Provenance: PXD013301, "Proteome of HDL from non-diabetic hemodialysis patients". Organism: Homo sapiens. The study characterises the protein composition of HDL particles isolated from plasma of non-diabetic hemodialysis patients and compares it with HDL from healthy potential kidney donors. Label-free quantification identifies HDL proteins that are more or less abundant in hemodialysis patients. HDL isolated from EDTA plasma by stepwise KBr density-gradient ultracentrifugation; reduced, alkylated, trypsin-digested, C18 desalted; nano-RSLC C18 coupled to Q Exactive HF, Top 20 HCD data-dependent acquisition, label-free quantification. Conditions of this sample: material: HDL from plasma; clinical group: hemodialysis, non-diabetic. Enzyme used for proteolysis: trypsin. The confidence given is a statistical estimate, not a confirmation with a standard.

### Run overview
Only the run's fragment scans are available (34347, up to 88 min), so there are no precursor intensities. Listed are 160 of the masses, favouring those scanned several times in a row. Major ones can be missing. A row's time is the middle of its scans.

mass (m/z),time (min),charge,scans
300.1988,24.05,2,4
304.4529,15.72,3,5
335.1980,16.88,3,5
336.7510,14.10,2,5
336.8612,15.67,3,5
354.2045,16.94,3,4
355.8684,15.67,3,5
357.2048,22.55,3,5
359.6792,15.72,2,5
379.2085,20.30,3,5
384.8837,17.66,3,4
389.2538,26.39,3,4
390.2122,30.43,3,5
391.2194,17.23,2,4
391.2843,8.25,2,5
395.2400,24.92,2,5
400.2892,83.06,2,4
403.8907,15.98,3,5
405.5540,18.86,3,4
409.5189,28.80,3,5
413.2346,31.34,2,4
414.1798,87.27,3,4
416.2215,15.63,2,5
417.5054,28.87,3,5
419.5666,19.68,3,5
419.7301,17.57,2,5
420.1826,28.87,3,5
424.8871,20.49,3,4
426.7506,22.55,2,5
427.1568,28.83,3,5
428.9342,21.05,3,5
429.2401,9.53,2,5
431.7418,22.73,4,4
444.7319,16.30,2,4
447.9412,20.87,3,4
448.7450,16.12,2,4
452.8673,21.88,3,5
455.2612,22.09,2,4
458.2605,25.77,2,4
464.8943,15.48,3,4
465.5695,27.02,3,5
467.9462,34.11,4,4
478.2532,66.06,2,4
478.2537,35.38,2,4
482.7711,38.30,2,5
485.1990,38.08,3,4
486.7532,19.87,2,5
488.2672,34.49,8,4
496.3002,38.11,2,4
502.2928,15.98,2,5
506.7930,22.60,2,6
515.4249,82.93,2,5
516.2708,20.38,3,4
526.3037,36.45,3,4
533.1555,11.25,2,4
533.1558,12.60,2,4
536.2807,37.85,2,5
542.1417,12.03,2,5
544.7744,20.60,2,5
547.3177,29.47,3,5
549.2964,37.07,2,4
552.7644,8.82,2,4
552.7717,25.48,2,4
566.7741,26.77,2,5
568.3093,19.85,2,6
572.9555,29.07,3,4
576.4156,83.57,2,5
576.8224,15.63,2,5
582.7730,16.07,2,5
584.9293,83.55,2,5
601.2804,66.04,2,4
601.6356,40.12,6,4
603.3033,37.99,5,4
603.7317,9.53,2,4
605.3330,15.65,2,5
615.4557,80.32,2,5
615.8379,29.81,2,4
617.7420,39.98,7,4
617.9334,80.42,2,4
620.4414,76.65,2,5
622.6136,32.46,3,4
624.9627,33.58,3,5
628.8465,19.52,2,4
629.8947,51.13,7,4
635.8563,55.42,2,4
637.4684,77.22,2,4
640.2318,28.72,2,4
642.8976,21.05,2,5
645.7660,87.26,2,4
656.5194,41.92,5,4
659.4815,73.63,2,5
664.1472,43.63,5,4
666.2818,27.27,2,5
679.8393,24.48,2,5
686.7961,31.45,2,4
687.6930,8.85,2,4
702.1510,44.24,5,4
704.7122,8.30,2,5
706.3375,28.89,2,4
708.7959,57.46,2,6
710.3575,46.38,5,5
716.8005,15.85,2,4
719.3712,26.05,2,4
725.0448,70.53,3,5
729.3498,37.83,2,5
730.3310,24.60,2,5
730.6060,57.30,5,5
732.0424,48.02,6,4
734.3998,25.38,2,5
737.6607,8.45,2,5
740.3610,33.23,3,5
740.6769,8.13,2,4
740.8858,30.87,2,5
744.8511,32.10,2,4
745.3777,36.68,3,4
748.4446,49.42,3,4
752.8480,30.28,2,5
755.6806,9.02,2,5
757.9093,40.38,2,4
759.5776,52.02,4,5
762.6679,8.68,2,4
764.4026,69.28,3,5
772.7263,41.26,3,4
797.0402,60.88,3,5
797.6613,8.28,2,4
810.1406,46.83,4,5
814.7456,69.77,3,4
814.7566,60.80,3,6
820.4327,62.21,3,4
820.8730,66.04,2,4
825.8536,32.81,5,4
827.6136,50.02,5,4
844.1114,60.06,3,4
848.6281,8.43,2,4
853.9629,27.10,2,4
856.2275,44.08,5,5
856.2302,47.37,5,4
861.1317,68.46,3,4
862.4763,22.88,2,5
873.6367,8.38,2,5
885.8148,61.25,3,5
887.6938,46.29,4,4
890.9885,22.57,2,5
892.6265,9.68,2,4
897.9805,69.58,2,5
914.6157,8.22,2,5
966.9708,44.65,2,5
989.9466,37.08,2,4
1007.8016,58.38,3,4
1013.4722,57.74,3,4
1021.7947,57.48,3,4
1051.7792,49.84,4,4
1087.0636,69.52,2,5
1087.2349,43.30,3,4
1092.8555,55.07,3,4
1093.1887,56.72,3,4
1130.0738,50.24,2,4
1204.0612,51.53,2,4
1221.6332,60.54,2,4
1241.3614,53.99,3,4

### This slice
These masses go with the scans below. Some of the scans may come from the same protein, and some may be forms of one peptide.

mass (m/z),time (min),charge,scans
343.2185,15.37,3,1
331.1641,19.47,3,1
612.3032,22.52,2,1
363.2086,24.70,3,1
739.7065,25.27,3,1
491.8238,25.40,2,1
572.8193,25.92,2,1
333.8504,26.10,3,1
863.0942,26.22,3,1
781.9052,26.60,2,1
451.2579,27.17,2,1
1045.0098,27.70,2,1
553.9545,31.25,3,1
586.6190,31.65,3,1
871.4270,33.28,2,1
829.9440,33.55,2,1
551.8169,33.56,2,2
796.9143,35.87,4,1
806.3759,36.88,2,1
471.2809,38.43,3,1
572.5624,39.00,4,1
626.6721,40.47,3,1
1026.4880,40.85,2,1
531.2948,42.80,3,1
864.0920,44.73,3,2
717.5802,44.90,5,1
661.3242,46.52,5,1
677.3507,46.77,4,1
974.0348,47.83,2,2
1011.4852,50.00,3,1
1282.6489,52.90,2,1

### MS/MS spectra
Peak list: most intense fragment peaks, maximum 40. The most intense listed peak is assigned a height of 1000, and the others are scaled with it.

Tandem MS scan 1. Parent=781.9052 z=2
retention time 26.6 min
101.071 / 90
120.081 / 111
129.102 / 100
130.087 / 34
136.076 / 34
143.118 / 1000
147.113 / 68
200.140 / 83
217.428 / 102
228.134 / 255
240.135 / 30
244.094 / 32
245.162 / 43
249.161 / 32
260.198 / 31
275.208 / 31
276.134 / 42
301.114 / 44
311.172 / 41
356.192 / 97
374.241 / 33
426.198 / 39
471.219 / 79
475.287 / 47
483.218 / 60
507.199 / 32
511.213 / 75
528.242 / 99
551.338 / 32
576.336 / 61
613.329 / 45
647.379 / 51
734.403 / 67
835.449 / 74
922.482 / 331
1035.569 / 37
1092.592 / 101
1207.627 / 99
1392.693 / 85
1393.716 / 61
Candidate: [Carbamidomethyl]-IGQDGISTSATTNLK, fairly confident
Fragment ions:
y1 +K 147.11
y2 +L 260.20
y3 +N 374.24
y4 +T 475.29
y5 +T 576.34
y6 +A 647.38
y7 +S 734.40
y8 +T 835.45
y9 +S 922.48
y10 +I 1035.57
y11 +G 1092.59
y12 +D 1207.63
y14 +GQ 1392.69
b2 +[Carbamidomethyl]-IG 228.13
b3 +Q 356.19
b4 +D 471.22
b5 +G 528.24
y1-H2O 129.10
y1-NH3 130.09
b5-NH3 511.21
a1 143.12
a2 200.14
internal-QD 244.09
internal-GQD 301.11
Imm-Q 101.07

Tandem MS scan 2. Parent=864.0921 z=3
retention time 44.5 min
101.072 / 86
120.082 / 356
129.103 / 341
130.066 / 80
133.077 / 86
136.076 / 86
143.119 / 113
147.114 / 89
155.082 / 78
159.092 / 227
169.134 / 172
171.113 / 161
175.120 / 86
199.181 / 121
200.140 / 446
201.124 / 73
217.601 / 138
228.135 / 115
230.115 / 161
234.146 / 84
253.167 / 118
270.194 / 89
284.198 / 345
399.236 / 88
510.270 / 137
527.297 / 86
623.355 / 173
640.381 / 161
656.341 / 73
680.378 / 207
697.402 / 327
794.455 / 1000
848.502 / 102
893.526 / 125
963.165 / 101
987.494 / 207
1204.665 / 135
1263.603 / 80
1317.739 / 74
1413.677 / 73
Candidate: GLLIFDASSSWGPQMSASVH[Carbamidomethyl]LDSK, doubtful; else GLLIFDASSSWGPQMSASVHLD[Carbamidomethyl]SK, doubtful
Too few site-determining ions to place the modification firmly.
Fragment ions under the best match:
y1 +K 147.11
y2 +S 234.15
y5 +H[Carbamidomethyl]LD 656.34
y13 1413.68
b2 +GL 171.11
b3 +L 284.20
y1-H2O 129.10
a2 143.12
Imm-Q 101.07
Imm-F 120.08
Imm-W 159.09

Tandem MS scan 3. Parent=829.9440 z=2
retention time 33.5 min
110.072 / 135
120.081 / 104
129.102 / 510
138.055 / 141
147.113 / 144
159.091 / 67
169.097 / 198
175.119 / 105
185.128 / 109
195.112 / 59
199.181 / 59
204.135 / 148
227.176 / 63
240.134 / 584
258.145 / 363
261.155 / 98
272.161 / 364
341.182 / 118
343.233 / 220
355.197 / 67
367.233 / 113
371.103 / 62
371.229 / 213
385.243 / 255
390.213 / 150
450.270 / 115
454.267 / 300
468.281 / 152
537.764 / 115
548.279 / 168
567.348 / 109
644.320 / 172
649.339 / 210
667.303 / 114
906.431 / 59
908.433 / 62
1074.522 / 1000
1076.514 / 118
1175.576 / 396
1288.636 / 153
Candidate: unidentified

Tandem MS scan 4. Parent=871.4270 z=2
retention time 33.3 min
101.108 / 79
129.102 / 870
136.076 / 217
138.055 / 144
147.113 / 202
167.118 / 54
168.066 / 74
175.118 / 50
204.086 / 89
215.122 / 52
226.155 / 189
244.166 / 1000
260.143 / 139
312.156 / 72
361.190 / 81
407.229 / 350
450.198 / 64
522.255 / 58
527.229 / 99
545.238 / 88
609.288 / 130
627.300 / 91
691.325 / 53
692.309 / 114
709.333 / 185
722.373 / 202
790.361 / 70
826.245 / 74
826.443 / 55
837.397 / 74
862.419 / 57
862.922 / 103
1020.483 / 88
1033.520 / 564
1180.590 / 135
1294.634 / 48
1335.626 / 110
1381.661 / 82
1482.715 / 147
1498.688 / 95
Candidate: KMTSNFPVDLSDYPK, confident
Fragment ions:
y1 +K 147.11
y2 +P 244.17
y3 +Y 407.23
y4 +D 522.26
y5 +S 609.29
y6 +L 722.37
y7 +D 837.40
y9 +PV 1033.52
y10 +F 1180.59
y11 +N 1294.63
y12 +S 1381.66
y13 +T 1482.72
b2 +KM 260.14
b3 +T 361.19
b6 +SNF 709.33
b9 +PVD 1020.48
b12 +LSD 1335.63
b13 +Y 1498.69
y1-H2O 129.10
y2-H2O 226.16
b5-NH3 545.24
b6-NH3 692.31
a1 101.11
parent-H2O 2+ 862.42
parent-NH3 2+ 862.92
internal-PVD 312.16
internal-TSNF 450.20
internal-PVDLSD 627.30
Imm-Y 136.08

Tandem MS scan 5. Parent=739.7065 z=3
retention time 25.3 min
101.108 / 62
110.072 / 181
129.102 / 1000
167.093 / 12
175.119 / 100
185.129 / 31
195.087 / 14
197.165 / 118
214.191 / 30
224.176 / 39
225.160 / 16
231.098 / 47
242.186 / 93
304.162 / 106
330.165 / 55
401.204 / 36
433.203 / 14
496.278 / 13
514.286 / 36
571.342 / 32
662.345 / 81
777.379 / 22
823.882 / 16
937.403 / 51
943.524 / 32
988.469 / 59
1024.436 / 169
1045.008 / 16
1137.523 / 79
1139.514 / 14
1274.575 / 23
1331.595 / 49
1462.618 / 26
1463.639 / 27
Candidate: KITEVALMGHLSC[Carbamidomethyl]DTKEER, confident
Fragment ions:
y1 +R 175.12
y2 +E 304.16
y3 +E 433.20
y5 +TK 662.35
y6 +D 777.38
y7 +C[Carbamidomethyl] 937.40
y8 +S 1024.44
y9 +L 1137.52
y10 +H 1274.58
y11 +G 1331.60
y14 2+ +ALM 823.88
y17 2+ +TEV 988.47
y18 2+ +I 1045.01
b2 +KI 242.19
b5 +TEV 571.34
b9 943.52
b2-H2O 224.18
b2-NH3 225.16
a1 101.11
a2 214.19
internal-GH-CO 167.09
internal-AL 185.13
internal-GH 195.09
internal-TE 231.10
internal-TEV 330.17
internal-TEVA 401.20
Imm-H 110.07

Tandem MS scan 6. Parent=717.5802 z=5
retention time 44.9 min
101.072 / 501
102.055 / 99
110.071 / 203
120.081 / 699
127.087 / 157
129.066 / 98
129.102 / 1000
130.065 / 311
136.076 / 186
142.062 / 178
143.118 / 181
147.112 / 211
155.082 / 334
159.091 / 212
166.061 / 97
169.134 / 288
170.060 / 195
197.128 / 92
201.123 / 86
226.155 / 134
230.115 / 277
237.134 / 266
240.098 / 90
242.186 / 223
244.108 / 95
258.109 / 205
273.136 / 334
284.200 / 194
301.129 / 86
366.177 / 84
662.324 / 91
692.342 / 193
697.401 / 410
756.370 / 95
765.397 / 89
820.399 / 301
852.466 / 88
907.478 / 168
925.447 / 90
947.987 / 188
Candidate: VHELIERYEVDQQIQVLM[Oxidation]DKLVELAHQYK with an M+1 precursor, tentative; else VHELIERYEVDQQIQVLMDKLVELAH[Oxidation]QYK with an M+1 precursor, doubtful
Too few site-determining ions to place the modification firmly.
Fragment ions under the best match:
y1 +K 147.11
b2 +VH 237.13
b3 +E 366.18
b11 2+ 692.34
b12 2+ +Q 756.37
b13 2+ +Q 820.40
y1-H2O 129.10
y15-NH3 2+ 907.48
Imm-Q 101.07
Imm-E 102.06
Imm-H 110.07
Imm-Y 136.08

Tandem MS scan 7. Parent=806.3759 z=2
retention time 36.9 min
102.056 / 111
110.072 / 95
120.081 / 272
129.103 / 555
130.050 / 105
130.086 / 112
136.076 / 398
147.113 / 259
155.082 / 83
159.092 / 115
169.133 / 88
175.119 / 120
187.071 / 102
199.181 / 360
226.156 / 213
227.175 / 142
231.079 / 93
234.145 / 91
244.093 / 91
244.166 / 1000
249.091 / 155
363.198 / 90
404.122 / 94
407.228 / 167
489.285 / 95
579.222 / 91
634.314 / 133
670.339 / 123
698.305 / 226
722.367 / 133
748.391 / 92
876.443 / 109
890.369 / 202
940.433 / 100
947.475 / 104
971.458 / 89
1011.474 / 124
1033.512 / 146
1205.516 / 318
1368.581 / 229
Candidate: M[Oxidation]TS[Dehydrated]NFPVDLSDYPK, doubtful
Fragment ions:
y1 +K 147.11
y2 +P 244.17
y3 +Y 407.23
y6 +LSD 722.37
y9 +PVD 1033.51
b2 +M[Oxidation]T 249.09
b5 +S[Dehydrated]NF 579.22
b8 +PVD 890.37
b11 +LSD 1205.52
b12 +Y 1368.58
y1-H2O 129.10
y1-NH3 130.09
y2-H2O 226.16
b2-H2O 231.08
Imm-F 120.08
Imm-Y 136.08

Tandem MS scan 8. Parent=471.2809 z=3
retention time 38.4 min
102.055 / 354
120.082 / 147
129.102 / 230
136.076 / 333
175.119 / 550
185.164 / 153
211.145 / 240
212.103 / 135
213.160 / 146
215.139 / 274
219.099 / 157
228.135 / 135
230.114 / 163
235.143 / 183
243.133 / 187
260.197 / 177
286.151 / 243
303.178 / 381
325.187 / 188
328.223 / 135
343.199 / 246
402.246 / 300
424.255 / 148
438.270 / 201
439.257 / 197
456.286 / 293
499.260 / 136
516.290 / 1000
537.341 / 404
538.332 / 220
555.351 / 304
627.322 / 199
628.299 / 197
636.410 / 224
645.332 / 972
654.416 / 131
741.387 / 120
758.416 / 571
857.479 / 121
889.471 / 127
Candidate: QTIIVVLENVQR, confident
Fragment ions:
y1 +R 175.12
y2 +Q 303.18
y3 +V 402.25
y4 +N 516.29
y5 +E 645.33
y6 +L 758.42
y7 +V 857.48
b2 +QT 230.11
b3 +I 343.20
b4 +I 456.29
b5 +V 555.35
b6 +V 654.42
y2-NH3 286.15
y4-NH3 499.26
y5-H2O 627.32
y6-NH3 741.39
b2-H2O 212.10
b3-H2O 325.19
b4-H2O 438.27
b4-NH3 439.26
b5-H2O 537.34
b6-H2O 636.41
internal-IV-CO 185.16
internal-IV 213.16
internal-TI 215.14
internal-VQ 228.14
internal-LE 243.13
internal-TII 328.22
Imm-E 102.06

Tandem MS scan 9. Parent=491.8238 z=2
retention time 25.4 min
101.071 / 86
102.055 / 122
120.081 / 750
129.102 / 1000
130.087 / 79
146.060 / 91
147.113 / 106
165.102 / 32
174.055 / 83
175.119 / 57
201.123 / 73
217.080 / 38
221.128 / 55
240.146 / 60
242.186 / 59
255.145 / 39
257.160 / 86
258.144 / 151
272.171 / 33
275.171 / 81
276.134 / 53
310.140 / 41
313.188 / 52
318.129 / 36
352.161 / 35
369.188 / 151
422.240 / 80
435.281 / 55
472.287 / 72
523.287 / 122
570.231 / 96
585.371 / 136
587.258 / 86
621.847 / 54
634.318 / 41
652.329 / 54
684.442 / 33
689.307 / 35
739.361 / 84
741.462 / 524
Candidate: IKGVISIPR, confident
Fragment ions:
y1 +R 175.12
y2 +P 272.17
y4 +SI 472.29
y5 +I 585.37
y6 +V 684.44
y7 +G 741.46
y8 2+ +K 435.28
b2 +IK 242.19
y2-NH3 255.15

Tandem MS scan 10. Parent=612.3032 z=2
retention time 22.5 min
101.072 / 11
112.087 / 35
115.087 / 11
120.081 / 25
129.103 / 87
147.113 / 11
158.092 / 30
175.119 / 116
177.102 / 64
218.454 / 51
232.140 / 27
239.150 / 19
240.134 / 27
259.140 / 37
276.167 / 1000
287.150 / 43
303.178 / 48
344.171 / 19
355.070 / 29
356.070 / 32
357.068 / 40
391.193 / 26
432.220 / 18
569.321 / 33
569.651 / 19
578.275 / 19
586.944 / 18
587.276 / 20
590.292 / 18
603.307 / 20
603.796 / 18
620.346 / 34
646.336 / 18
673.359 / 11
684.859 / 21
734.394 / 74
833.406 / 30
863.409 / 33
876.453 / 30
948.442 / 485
Candidate: [Carbamidomethyl]-FRETLEDTR, tentative
Fragment ions:
y1 +R 175.12
y2 +T 276.17
y3 +D 391.19
y7 863.41
b6 833.41
b7 +D 948.44
y1-NH3 158.09
y2-NH3 259.14
b2-NH3 344.17
a1 177.10
parent-NH3 2+ 603.80
Imm-R-NH3 112.09
Imm-F 120.08

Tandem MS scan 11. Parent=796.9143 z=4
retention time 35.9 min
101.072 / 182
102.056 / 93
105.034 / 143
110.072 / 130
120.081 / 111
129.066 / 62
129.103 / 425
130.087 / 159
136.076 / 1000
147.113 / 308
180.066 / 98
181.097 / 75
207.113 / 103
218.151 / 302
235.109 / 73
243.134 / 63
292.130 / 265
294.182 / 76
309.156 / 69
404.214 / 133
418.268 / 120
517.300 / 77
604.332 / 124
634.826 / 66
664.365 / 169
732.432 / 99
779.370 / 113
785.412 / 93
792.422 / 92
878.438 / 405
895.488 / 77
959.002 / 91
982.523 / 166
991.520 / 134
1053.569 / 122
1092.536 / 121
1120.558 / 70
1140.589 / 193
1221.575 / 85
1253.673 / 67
Candidate: GAYQNNEIKHIYAISSAALSASYKADTVAK, fairly confident
Fragment ions:
y1 +K 147.11
y2 +A 218.15
y4 +TV 418.27
y6 +AD 604.33
y7 +K 732.43
y8 +Y 895.49
y9 +S 982.52
y10 +A 1053.57
y11 +S 1140.59
y12 +L 1253.67
y16 2+ 785.41
y19 2+ +YAI 959.00
b2 +GA 129.07
b3 +Y 292.13
b11 2+ 634.83
y1-H2O 129.10
y1-NH3 130.09
a2 101.07
parent-H2O 4+ 792.42
internal-AY-CO 207.11
internal-AY 235.11
internal-EI 243.13
Imm-E 102.06
Imm-H 110.07
Imm-Y 136.08

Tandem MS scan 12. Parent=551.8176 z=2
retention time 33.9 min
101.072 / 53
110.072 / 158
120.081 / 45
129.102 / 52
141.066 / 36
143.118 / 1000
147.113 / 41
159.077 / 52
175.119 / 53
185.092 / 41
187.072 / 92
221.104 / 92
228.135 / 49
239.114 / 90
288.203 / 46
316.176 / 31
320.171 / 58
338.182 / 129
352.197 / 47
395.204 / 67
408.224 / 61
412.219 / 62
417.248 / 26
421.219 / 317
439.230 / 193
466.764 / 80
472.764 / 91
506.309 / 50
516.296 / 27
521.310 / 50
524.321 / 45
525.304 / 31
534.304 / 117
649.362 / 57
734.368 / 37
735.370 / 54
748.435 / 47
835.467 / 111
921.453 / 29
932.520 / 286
Candidate: [Carbamidomethyl]-IPSVQINFK, fairly confident
Fragment ions:
y1 +K 147.11
y3 +NF 408.22
y4 +I 521.31
y5 +Q 649.36
y6 +V 748.44
y7 +S 835.47
y8 +P 932.52
y8 2+ 466.76
y1-H2O 129.10
a1 143.12
internal-PS 185.09
internal-VQ 228.14
internal-PSVQ 412.22
internal-PSVQI 525.30
Imm-Q 101.07
Imm-F 120.08

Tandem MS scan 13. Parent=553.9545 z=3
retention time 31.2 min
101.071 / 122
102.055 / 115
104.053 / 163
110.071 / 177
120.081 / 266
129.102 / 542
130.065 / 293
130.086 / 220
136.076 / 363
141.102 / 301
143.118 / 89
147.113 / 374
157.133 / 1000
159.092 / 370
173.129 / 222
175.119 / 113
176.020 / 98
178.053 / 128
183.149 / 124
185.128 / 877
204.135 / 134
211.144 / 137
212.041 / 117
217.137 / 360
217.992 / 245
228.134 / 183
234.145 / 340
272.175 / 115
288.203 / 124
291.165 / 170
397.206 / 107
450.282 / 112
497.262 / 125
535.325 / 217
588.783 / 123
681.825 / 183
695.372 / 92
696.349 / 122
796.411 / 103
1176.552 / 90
Candidate: LALWGEH[Carbamidomethyl]TGQLYSK, tentative; else LALWGE[Carbamidomethyl]HTGQLYSK, doubtful
Too few site-determining ions to place the modification firmly.
Fragment ions under the best match:
y1 +K 147.11
y2 +S 234.15
y3 +Y 397.21
y6 +GQL 695.37
y7 +T 796.41
y10 2+ +GEH[Carbamidomethyl] 588.78
y11 2+ +W 681.83
b2 +LA 185.13
y1-H2O 129.10
y1-NH3 130.09
a2 157.13
Imm-Q 101.07
Imm-E 102.06
Imm-H 110.07
Imm-Y 136.08
Imm-W 159.09

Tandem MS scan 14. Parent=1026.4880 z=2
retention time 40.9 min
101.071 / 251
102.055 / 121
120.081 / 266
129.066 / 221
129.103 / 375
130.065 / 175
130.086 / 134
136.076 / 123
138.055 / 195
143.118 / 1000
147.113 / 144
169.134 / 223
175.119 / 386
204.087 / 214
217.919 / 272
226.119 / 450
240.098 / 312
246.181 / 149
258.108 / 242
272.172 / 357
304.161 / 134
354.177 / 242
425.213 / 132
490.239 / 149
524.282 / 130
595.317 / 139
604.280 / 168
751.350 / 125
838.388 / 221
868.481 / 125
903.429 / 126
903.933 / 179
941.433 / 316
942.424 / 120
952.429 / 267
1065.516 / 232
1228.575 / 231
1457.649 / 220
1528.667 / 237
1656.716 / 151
Candidate: [Carbamidomethyl]-LPQQANDYLNSFNWER, fairly confident
Fragment ions:
y1 +R 175.12
y2 +E 304.16
y3 +W 490.24
y4 +N 604.28
y5 +F 751.35
y6 +S 838.39
y7 +N 952.43
y8 +L 1065.52
y9 +Y 1228.58
y11 +ND 1457.65
y12 +A 1528.67
y13 +Q 1656.72
y15 2+ +PQ 941.43
b4 524.28
b5 +A 595.32
a1 143.12
internal-PQ 226.12
internal-PQQ 354.18
internal-PQQA 425.21
Imm-Q 101.07
Imm-E 102.06
Imm-F 120.08
Imm-Y 136.08

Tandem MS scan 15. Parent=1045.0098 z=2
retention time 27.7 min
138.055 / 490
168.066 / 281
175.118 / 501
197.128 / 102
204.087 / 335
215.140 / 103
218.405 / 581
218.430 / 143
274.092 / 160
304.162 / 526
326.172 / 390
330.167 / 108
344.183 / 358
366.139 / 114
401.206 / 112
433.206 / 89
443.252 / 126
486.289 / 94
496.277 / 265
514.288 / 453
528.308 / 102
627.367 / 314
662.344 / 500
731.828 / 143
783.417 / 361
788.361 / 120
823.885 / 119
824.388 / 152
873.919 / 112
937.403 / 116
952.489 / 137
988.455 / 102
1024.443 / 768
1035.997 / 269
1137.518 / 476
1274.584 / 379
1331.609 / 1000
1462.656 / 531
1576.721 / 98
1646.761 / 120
Against scan 5, the neutral mass is about 128.09 Da lighter. The peaks in common include scan 5's y5, y7, y8, y9, y10, y11, y14 2+ and y17 2+. Moved by the same mass: scan 5's b5 to 443.25 (b4 here).
Candidate: ITEVALMGHLSC[Carbamidomethyl]DTKEER, confident
Fragment ions:
y1 +R 175.12
y2 +E 304.16
y3 +E 433.21
y5 +TK 662.34
y7 +C[Carbamidomethyl]D 937.40
y8 +S 1024.44
y9 +L 1137.52
y10 +H 1274.58
y11 +G 1331.61
y12 +M 1462.66
y12 2+ 731.83
y13 2+ +L 788.36
y14 +A 1646.76
y14 2+ 823.89
y17 2+ +TEV 988.46
b2 +IT 215.14
b3 +E 344.18
b4 +V 443.25
b5 +A 514.29
b6 +L 627.37
b9 +MGH 952.49
b2-H2O 197.13
b3-H2O 326.17
b5-H2O 496.28
a5 486.29
parent-H2O 2+ 1036.00
internal-TEV 330.17
internal-TEVA 401.21
y14 2+ M+1 824.39

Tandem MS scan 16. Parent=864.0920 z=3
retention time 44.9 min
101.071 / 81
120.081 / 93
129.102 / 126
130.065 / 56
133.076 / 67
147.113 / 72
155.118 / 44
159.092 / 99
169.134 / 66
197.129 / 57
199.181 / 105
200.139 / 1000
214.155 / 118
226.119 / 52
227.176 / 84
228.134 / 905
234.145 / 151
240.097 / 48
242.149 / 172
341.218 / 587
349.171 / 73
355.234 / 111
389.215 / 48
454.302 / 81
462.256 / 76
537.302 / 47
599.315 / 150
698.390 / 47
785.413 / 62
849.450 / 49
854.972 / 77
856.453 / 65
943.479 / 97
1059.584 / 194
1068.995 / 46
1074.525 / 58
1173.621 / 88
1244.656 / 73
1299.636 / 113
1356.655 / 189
Candidate: [Carbamidomethyl]-GLLIFDASSSWGPQMSASVHLDSK, leaning
Fragment ions:
y1 +K 147.11
y2 +S 234.15
y3 +D 349.17
y4 +L 462.26
y5 +H 599.32
y7 +SV 785.41
y8 +A 856.45
y9 +S 943.48
y10 +M 1074.53
y12 +PQ 1299.64
y13 +G 1356.66
y20 2+ 1069.00
b2 +[Carbamidomethyl]-GL 228.13
b3 +L 341.22
b4 +I 454.30
y1-H2O 129.10
a2 200.14
internal-LL-CO 199.18
internal-PQ 226.12
internal-LL 227.18
Imm-Q 101.07
Imm-F 120.08
Imm-W 159.09

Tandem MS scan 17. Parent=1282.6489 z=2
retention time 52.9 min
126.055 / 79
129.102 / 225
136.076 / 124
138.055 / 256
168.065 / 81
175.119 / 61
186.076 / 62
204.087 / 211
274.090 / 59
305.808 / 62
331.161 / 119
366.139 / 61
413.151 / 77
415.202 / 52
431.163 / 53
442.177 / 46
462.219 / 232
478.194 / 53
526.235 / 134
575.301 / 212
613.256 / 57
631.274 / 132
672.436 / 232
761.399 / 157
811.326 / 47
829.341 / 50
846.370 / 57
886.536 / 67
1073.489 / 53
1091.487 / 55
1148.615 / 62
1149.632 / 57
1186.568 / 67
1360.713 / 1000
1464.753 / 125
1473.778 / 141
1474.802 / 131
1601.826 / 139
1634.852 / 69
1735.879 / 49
Candidate: QSMTLSSEVQIPDFDVDLGTILR, fairly confident
Fragment ions:
y1 +R 175.12
y6 672.44
y8 +VD 886.54
y10 +FD 1148.62
y12 +PD 1360.71
y13 +I 1473.78
y14 +Q 1601.83
b10 1091.49
b4-NH3 431.16
b6-NH3 631.27
b8-H2O 846.37
b10-H2O 1073.49
b11-H2O 1186.57
Likely co-fragmented peptide: STAAM[Oxidation]STYTGIFTDQVLSVLKGEE (2+), giving b4 331.16, b5 478.19, y5 575.30, y7 761.40, y13 1464.75, y15 1634.85

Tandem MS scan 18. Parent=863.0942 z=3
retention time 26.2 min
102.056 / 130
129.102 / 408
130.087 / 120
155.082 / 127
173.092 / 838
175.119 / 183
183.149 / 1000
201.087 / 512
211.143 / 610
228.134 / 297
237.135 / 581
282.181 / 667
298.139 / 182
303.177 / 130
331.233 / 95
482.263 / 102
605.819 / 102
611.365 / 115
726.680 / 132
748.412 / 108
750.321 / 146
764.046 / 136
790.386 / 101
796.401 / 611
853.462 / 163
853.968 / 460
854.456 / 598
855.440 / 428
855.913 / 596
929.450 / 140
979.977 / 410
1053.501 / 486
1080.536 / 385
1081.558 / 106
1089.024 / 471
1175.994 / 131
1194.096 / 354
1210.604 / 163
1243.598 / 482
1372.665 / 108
Candidate: AEPLAFTFSHDYKGSTSHHLVSR, confident
Fragment ions:
y1 +R 175.12
y5 611.37
y6 +H 748.41
y10 1080.54
y15 2+ 855.91
y16 2+ +F 929.45
y17 2+ +T 979.98
y18 2+ +F 1053.50
y19 2+ +A 1089.02
y20 3+ +L 764.05
y21 2+ +P 1194.10
y21 3+ 796.40
b2 +AE 201.09
b3 +P 298.14
b5 +LA 482.26
a2 173.09
internal-PLA 282.18
Imm-E 102.06

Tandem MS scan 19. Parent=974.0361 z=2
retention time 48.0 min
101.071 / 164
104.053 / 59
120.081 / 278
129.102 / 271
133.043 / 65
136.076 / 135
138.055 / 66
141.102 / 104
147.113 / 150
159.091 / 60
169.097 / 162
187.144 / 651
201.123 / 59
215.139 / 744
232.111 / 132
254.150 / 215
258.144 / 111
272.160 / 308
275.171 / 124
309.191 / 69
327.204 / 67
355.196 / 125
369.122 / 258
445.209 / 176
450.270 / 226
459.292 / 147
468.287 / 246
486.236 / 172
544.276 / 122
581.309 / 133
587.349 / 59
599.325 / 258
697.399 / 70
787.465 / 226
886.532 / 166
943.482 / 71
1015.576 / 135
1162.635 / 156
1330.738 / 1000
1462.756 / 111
Candidate: TILGTMPAFEVSLQALQK, confident
Fragment ions:
y1 +K 147.11
y2 +Q 275.17
y4 +AL 459.29
y5 +Q 587.35
y7 +SL 787.47
y8 +V 886.53
y9 +E 1015.58
y10 +F 1162.64
y12 +PA 1330.74
b2 +TI 215.14
y1-H2O 129.10
y2-NH3 258.14
b6-H2O 599.33
a2 187.14
internal-PA-CO 141.10
internal-PA 169.10
internal-SL 201.12
internal-LGT-H2O 254.15
internal-LGT 272.16
internal-PAFE 445.21
internal-PAFEV 544.28
Imm-Q 101.07
Imm-M 104.05
Imm-F 120.08

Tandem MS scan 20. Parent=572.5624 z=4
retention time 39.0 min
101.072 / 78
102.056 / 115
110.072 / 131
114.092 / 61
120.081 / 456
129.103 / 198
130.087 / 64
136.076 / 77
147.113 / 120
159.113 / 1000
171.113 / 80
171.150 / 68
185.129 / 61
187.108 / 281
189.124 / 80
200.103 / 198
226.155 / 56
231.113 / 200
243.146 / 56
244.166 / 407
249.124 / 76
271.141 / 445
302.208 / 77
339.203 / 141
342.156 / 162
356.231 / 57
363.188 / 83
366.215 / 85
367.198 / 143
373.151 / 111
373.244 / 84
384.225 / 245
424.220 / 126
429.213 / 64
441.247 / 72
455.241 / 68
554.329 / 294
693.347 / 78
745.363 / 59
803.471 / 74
Candidate: SVGFHLPSREFQVPTFTIPK, fairly confident
Fragment ions:
y1 +K 147.11
y2 +P 244.17
y7 803.47
b2 +SV 187.11
b12 2+ 693.35
y1-H2O 129.10
y1-NH3 130.09
y2-H2O 226.16
a2 159.11
internal-TF-H2O 231.11
internal-TF 249.12
internal-GFH 342.16
internal-GFHL 455.24
internal-PSREFQ 745.36
Imm-Q 101.07
Imm-E 102.06
Imm-H 110.07
Imm-F 120.08

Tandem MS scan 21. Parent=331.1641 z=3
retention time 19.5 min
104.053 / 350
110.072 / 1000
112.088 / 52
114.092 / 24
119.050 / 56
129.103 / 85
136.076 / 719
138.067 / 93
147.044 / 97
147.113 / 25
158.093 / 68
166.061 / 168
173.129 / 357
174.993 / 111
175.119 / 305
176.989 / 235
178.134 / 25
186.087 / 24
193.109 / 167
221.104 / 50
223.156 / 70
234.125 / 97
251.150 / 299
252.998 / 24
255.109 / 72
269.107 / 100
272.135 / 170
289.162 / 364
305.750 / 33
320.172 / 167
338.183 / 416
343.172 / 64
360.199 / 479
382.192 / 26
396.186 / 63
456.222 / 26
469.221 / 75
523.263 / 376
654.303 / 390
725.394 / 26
Candidate: SLHMYANR, confident
Fragment ions:
y1 +R 175.12
y2 +N 289.16
y3 +A 360.20
y4 +Y 523.26
y5 +M 654.30
y6 2+ +H 396.19
b3 +SLH 338.18
b4 +M 469.22
y1-NH3 158.09
y2-NH3 272.14
y3-NH3 343.17
b3-H2O 320.17
a2 173.13
internal-AN 186.09
internal-LH-CO 223.16
internal-LH 251.15
internal-HM 269.11
internal-LHM 382.19
Imm-M 104.05
Imm-H 110.07
Imm-R-NH3 112.09
Imm-Y 136.08

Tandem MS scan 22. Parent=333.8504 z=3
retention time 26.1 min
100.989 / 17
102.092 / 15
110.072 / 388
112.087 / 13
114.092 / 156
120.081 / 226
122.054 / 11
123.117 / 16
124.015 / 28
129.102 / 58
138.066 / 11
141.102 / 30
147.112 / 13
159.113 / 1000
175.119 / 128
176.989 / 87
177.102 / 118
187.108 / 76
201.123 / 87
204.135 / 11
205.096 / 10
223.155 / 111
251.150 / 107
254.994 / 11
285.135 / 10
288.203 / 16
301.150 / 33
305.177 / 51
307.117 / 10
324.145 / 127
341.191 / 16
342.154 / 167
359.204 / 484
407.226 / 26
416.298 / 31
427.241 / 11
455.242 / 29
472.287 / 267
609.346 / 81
Candidate: SVGFHLPSR, confident
Fragment ions:
y1 +R 175.12
y3 +PS 359.20
y4 +L 472.29
y5 +H 609.35
y5 2+ 305.18
y7 2+ +GF 407.23
b2 +SV 187.11
y3-H2O 341.19
a2 159.11
internal-GF-CO 177.10
internal-GF 205.10
internal-HL-CO 223.16
internal-HL 251.15
internal-FH 285.14
internal-GFH 342.15
internal-GFHL 455.24
Imm-H 110.07
Imm-R-NH3 112.09
Imm-F 120.08

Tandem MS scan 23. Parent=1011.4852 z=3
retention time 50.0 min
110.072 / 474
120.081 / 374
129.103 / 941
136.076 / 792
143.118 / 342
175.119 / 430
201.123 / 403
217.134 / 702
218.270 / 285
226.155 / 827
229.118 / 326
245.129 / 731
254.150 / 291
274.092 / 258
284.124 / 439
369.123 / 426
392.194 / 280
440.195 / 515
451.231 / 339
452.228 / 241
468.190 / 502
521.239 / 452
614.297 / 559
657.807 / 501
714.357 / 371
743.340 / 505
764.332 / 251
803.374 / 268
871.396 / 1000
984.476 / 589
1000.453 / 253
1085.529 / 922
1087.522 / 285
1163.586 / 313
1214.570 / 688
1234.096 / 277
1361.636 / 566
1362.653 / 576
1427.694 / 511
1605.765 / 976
Candidate: YDKNQDVHSINLPFFETLQEYFER, confident
Fragment ions:
y1 +R 175.12
y3 +FE 451.23
y4 +Y 614.30
y5 +E 743.34
y6 +Q 871.40
y7 +L 984.48
y8 +T 1085.53
y9 +E 1214.57
y10 +F 1361.64
y12 +PF 1605.77
y12 2+ 803.37
b4 521.24
b6 +QD 764.33
b8 +VH 1000.45
b11 2+ +SIN 657.81
b12 +L 1427.69
b12 2+ 714.36
internal-SI 201.12
internal-PF-CO 217.13
internal-PF 245.13
internal-HSIN 452.23
Imm-H 110.07
Imm-F 120.08
Imm-Y 136.08

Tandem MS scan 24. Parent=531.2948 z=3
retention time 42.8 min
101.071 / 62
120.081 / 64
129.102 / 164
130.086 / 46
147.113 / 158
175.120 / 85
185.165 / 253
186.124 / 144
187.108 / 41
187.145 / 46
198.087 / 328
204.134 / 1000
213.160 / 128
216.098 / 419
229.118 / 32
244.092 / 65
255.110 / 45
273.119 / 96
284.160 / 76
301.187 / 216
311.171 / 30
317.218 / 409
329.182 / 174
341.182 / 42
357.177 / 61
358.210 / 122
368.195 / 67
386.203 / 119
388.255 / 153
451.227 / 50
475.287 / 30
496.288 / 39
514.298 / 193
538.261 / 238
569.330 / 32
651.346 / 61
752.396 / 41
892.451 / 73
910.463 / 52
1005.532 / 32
Candidate: VLLDQLGTTISFER, confident
Fragment ions:
y1 +R 175.12
y3 +FE 451.23
y4 +S 538.26
y5 +I 651.35
y6 +T 752.40
y8 +GT 910.46
b2 +VL 213.16
b5 +LDQ 569.33
y8-H2O 892.45
y9-H2O 1005.53
a2 185.17
internal-LDQ 357.18
Imm-Q 101.07
Imm-F 120.08

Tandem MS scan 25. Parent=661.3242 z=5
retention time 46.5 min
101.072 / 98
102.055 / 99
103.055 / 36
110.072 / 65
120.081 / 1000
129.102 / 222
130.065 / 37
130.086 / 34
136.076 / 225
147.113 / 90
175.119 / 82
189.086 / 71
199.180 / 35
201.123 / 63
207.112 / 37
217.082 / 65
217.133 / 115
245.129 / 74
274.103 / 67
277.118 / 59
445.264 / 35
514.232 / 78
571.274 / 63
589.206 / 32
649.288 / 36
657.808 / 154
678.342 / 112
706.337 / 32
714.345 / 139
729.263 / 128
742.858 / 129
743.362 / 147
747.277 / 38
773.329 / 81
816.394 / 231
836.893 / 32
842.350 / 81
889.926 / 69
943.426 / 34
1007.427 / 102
Compared with scan 23, the neutral mass is about 270.15 Da heavier. Shared peaks include scan 23's b11 2+, b12 2+ and y1.
Candidate: YDKNQDVHSINLPFFETLQEYFERNR, fairly confident
Fragment ions:
y1 +R 175.12
y3 +RN 445.26
y8 2+ 571.27
y10 2+ +TL 678.34
y11 2+ +E 742.86
y12 2+ +F 816.39
y13 2+ +F 889.93
b5 649.29
b11 2+ 657.81
b12 2+ +L 714.35
internal-SI 201.12
internal-PF-CO 217.13
internal-PF 245.13
internal-FE 277.12
Imm-Q 101.07
Imm-E 102.06
Imm-H 110.07
Imm-F 120.08
Imm-Y 136.08
y11 2+ M+1 743.36

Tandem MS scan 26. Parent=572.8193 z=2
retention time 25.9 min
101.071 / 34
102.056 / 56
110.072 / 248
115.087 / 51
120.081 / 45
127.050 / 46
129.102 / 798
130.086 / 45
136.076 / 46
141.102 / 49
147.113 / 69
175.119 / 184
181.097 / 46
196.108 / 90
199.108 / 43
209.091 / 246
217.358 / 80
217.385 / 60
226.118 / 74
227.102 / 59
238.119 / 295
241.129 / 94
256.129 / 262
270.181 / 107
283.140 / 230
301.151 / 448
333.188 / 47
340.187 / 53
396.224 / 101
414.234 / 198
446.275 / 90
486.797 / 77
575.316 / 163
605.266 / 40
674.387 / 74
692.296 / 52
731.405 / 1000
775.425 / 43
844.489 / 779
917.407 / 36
Candidate: [Carbamidomethyl]-DKIGVELTGR, leaning; else D[Carbamidomethyl]KIGVELTGR, doubtful
Too few site-determining ions to place the modification firmly.
Fragment ions under the best match:
y1 +R 175.12
y3 +TG 333.19
y4 +L 446.28
y5 +E 575.32
y6 +V 674.39
y7 +G 731.41
y8 +I 844.49
y9 2+ +K 486.80
b2 +[Carbamidomethyl]-DK 301.15
b3 +I 414.23
b2-H2O 283.14
b3-H2O 396.22
internal-IGV 270.18
Imm-E 102.06

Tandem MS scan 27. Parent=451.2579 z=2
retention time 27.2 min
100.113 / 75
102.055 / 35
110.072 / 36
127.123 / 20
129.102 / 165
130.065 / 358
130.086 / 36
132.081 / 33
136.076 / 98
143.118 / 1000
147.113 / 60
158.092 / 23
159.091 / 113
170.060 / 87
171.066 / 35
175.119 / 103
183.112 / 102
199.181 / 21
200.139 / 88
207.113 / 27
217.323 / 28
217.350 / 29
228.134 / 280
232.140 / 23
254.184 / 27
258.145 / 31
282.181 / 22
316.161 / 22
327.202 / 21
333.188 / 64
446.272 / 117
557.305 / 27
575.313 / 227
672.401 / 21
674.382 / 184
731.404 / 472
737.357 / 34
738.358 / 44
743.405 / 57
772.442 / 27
Candidate: [Carbamidomethyl]-IGVELTGR, fairly confident
Fragment ions:
y1 +R 175.12
y2 +G 232.14
y3 +T 333.19
y4 +L 446.27
y5 +E 575.31
y6 +V 674.38
y7 +G 731.40
b2 +[Carbamidomethyl]-IG 228.13
b3 +V 327.20
y1-NH3 158.09
y3-NH3 316.16
y5-H2O 557.31
a1 143.12
a2 200.14
Imm-E 102.06

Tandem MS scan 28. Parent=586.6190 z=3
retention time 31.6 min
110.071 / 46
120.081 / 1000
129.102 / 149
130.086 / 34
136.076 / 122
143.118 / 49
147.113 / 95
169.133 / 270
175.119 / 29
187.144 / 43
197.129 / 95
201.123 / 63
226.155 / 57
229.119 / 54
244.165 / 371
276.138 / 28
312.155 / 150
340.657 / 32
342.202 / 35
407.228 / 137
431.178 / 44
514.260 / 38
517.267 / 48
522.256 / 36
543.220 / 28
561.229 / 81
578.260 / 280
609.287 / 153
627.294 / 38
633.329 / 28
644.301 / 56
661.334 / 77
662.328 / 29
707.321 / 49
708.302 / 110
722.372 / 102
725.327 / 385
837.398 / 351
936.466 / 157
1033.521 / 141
Against scan 4, the neutral mass is about 16.00 Da heavier. The peaks in common include scan 4's y1, y2, y3, y4, y5, y6, y7 and y9. Shifted by that mass: that scan's b2 to 276.14, b6 to 725.33.
Candidate: KM[Oxidation]TSNFPVDLSDYPK, confident
Fragment ions:
y1 +K 147.11
y2 +P 244.17
y3 +Y 407.23
y4 +D 522.26
y5 +S 609.29
y6 +L 722.37
y7 +D 837.40
y8 +V 936.47
y9 +P 1033.52
y9 2+ 517.27
b2 +KM[Oxidation] 276.14
b5 +TSN 578.26
b6 +F 725.33
y1-H2O 129.10
y1-NH3 130.09
y2-H2O 226.16
b5-CH4SO 514.26
b5-NH3 561.23
b6-CH4SO 661.33
b6-H2O 707.32
b6-NH3 708.30
internal-PV-CO 169.13
internal-PV 197.13
internal-LS 201.12
internal-DL 229.12
internal-PVD 312.16
internal-DLSD 431.18
internal-PVDLSD 627.29
Imm-F 120.08
Imm-Y 136.08

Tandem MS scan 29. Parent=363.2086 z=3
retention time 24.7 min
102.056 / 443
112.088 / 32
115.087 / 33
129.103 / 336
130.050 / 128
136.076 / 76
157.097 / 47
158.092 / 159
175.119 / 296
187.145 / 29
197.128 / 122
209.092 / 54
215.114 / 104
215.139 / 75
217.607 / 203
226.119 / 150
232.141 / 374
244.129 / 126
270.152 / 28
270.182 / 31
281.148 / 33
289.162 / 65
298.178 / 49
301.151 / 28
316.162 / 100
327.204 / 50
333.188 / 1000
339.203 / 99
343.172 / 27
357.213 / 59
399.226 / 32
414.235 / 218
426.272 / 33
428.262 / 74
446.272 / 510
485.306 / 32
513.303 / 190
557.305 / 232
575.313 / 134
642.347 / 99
Compared with scan 27, this peptide measures about 186.10 Da heavier. The peaks in common include scan 27's y1, y2, y3, y4 and y5. Moved by the same mass: scan 27's b2 to 414.24 (b4 here), b3 to 513.30 (b5 here).
Candidate: DKIGVELTGR, confident
Fragment ions:
y1 +R 175.12
y2 +G 232.14
y3 +T 333.19
y4 +L 446.27
y5 +E 575.31
b2 +DK 244.13
b3 +I 357.21
b4 +G 414.24
b5 +V 513.30
b6 +E 642.35
y1-NH3 158.09
y2-NH3 215.11
y3-NH3 316.16
y4-H2O 428.26
y5-H2O 557.31
b2-H2O 226.12
b3-H2O 339.20
a5 485.31
internal-GV-CO 129.10
internal-GV 157.10
internal-LT-CO 187.15
internal-LT-H2O 197.13
internal-LT 215.14
internal-IGV 270.18
internal-IGVE 399.23
Imm-E 102.06
Imm-R-NH3 112.09

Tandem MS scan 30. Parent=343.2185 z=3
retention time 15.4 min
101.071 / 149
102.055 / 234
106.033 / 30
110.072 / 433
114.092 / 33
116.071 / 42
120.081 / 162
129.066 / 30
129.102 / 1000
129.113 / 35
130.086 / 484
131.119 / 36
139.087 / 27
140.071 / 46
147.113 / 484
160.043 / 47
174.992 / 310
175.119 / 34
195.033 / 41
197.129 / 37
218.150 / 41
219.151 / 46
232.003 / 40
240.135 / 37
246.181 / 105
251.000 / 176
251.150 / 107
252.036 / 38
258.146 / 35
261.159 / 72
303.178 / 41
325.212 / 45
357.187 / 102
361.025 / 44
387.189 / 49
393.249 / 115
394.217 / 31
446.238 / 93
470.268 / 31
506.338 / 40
Candidate: KKQHLFVK, confident
Fragment ions:
y1 +K 147.11
y2 +V 246.18
y3 +F 393.25
y3 2+ 197.13
y4 +L 506.34
b2 2+ +KK 129.10
y1-NH3 130.09
internal-HL 251.15
internal-LF 261.16
internal-KQH 394.22
Imm-Q 101.07
Imm-H 110.07
Imm-F 120.08

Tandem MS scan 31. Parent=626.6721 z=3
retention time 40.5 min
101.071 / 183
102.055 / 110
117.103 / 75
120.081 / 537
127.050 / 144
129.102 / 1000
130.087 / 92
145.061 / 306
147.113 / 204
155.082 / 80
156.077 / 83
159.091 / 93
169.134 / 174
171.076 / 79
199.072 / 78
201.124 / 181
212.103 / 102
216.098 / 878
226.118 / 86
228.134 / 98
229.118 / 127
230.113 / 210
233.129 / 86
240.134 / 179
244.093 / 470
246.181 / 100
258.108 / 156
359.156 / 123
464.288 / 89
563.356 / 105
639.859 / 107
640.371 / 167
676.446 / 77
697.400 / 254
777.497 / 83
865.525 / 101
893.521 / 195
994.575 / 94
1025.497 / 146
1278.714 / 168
Candidate: [Carbamidomethyl]-DAVEKPQEFTIVAFVK, leaning; else D[Carbamidomethyl]AVEKPQEFTIVAFVK, doubtful
Too few site-determining ions to place the modification firmly.
Fragment ions under the best match:
y1 +K 147.11
y2 +V 246.18
y4 +AF 464.29
y5 +V 563.36
y6 +I 676.45
y7 +T 777.50
y11 1278.71
y11 2+ 639.86
b2 +[Carbamidomethyl]-DA 244.09
y1-H2O 129.10
y1-NH3 130.09
a1 145.06
a2 216.10
internal-VE-CO 201.12
internal-PQ 226.12
internal-VE 229.12
internal-QE-CO 230.11
internal-QE 258.11
Imm-Q 101.07
Imm-E 102.06
Imm-F 120.08

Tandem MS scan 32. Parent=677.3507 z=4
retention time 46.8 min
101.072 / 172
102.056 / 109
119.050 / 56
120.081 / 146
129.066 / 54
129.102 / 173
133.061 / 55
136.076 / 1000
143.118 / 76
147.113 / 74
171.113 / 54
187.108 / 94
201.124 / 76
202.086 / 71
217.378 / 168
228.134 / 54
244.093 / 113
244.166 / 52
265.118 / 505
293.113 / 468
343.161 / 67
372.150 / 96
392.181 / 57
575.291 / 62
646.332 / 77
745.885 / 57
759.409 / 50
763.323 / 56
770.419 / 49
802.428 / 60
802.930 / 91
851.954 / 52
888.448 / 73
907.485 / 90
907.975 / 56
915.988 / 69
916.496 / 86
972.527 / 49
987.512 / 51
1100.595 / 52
Candidate: YEVDQQIQVLM[Oxidation]DKLVELAHQYK, confident
Fragment ions:
y1 +K 147.11
y4 +HQY 575.29
y5 +A 646.33
y6 +L 759.41
y7 +E 888.45
y8 +V 987.51
y9 +L 1100.60
y12 2+ +M[Oxidation]DK 745.89
y13 2+ +L 802.43
y14 2+ +V 851.95
y15 2+ +Q 915.99
y16 2+ +I 972.53
b2 +YE 293.11
b3 +V 392.18
b6 +DQQ 763.32
y1-H2O 129.10
y15-NH3 2+ 907.49
a2 265.12
internal-QV 228.13
internal-DQ 244.09
internal-VDQ 343.16
internal-DQQ 372.15
Imm-Q 101.07
Imm-E 102.06
Imm-Y 136.08
y13 2+ M+1 802.93
y15 2+ M+1 916.50

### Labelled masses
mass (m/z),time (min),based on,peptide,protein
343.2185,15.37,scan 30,KKQHLFVK,APOB
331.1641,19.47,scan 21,SLHMYANR,APOB
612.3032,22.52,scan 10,[Carbamidomethyl]-FRETLEDTR (uncertain),"APOB, if the peptide is right"
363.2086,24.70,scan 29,DKIGVELTGR,APOB
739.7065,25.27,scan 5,KITEVALMGHLSC[Carbamidomethyl]DTKEER,APOB
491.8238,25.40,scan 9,IKGVISIPR,APOB
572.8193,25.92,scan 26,[Carbamidomethyl]-DKIGVELTGR (site uncertain),APOB
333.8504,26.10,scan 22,SVGFHLPSR,APOB
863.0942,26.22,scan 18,AEPLAFTFSHDYKGSTSHHLVSR,APOB
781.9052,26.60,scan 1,[Carbamidomethyl]-IGQDGISTSATTNLK,APOB
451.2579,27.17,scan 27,[Carbamidomethyl]-IGVELTGR,APOB
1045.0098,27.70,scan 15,ITEVALMGHLSC[Carbamidomethyl]DTKEER,APOB
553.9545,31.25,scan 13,LALWGEH[Carbamidomethyl]TGQLYSK (uncertain),"APOB, if the peptide is right"
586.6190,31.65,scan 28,KM[Oxidation]TSNFPVDLSDYPK,APOB
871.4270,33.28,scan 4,KMTSNFPVDLSDYPK,APOB
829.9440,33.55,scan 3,unlabelled,-
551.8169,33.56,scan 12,[Carbamidomethyl]-IPSVQINFK,APOB
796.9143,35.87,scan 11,GAYQNNEIKHIYAISSAALSASYKADTVAK,APOB
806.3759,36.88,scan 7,M[Oxidation]TS[Dehydrated]NFPVDLSDYPK (only a guess),"APOB, if the peptide is right"
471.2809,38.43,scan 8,QTIIVVLENVQR,APOB
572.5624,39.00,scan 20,SVGFHLPSREFQVPTFTIPK,APOB
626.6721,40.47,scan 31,[Carbamidomethyl]-DAVEKPQEFTIVAFVK (uncertain),"APOB, if the peptide is right"
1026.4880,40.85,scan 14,[Carbamidomethyl]-LPQQANDYLNSFNWER,APOB
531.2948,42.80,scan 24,VLLDQLGTTISFER,APOB
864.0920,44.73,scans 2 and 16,[Carbamidomethyl]-GLLIFDASSSWGPQMSASVHLDSK (uncertain),"APOB, if the peptide is right"
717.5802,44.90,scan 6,VHELIERYEVDQQIQVLM[Oxidation]DKLVELAHQYK with an M+1 precursor (uncertain),"APOB, if the peptide is right"
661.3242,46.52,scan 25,YDKNQDVHSINLPFFETLQEYFERNR,APOB
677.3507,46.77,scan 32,YEVDQQIQVLM[Oxidation]DKLVELAHQYK,APOB
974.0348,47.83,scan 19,TILGTMPAFEVSLQALQK,APOB
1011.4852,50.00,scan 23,YDKNQDVHSINLPFFETLQEYFER,APOB
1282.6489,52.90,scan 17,QSMTLSSEVQIPDFDVDLGTILR,APOB

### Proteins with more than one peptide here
- Scans 1, 4, 5, 8, 9, 11, 12, 14, 15, 17, 18, 19, 20, 21, 22, 23, 24, 25, 26, 27, 28, 29, 30 and 32: 22 peptides of Apolipoprotein B-100 (APOB, P04114). These scans cover residues 1056-1078, 1100-1118, 1120-1128, 1188-1210, 1325-1344, 1475-1482, 1647-1661, 1829-1858, 1935-1957, 2003-2012, 2060-2097, 2118-2133, 2296-2309, 2348-2369, 2592-2609 and 2626-2634 of its 4563 residues. Scans 2, 6, 7, 10, 13, 16 and 31 may belong here too.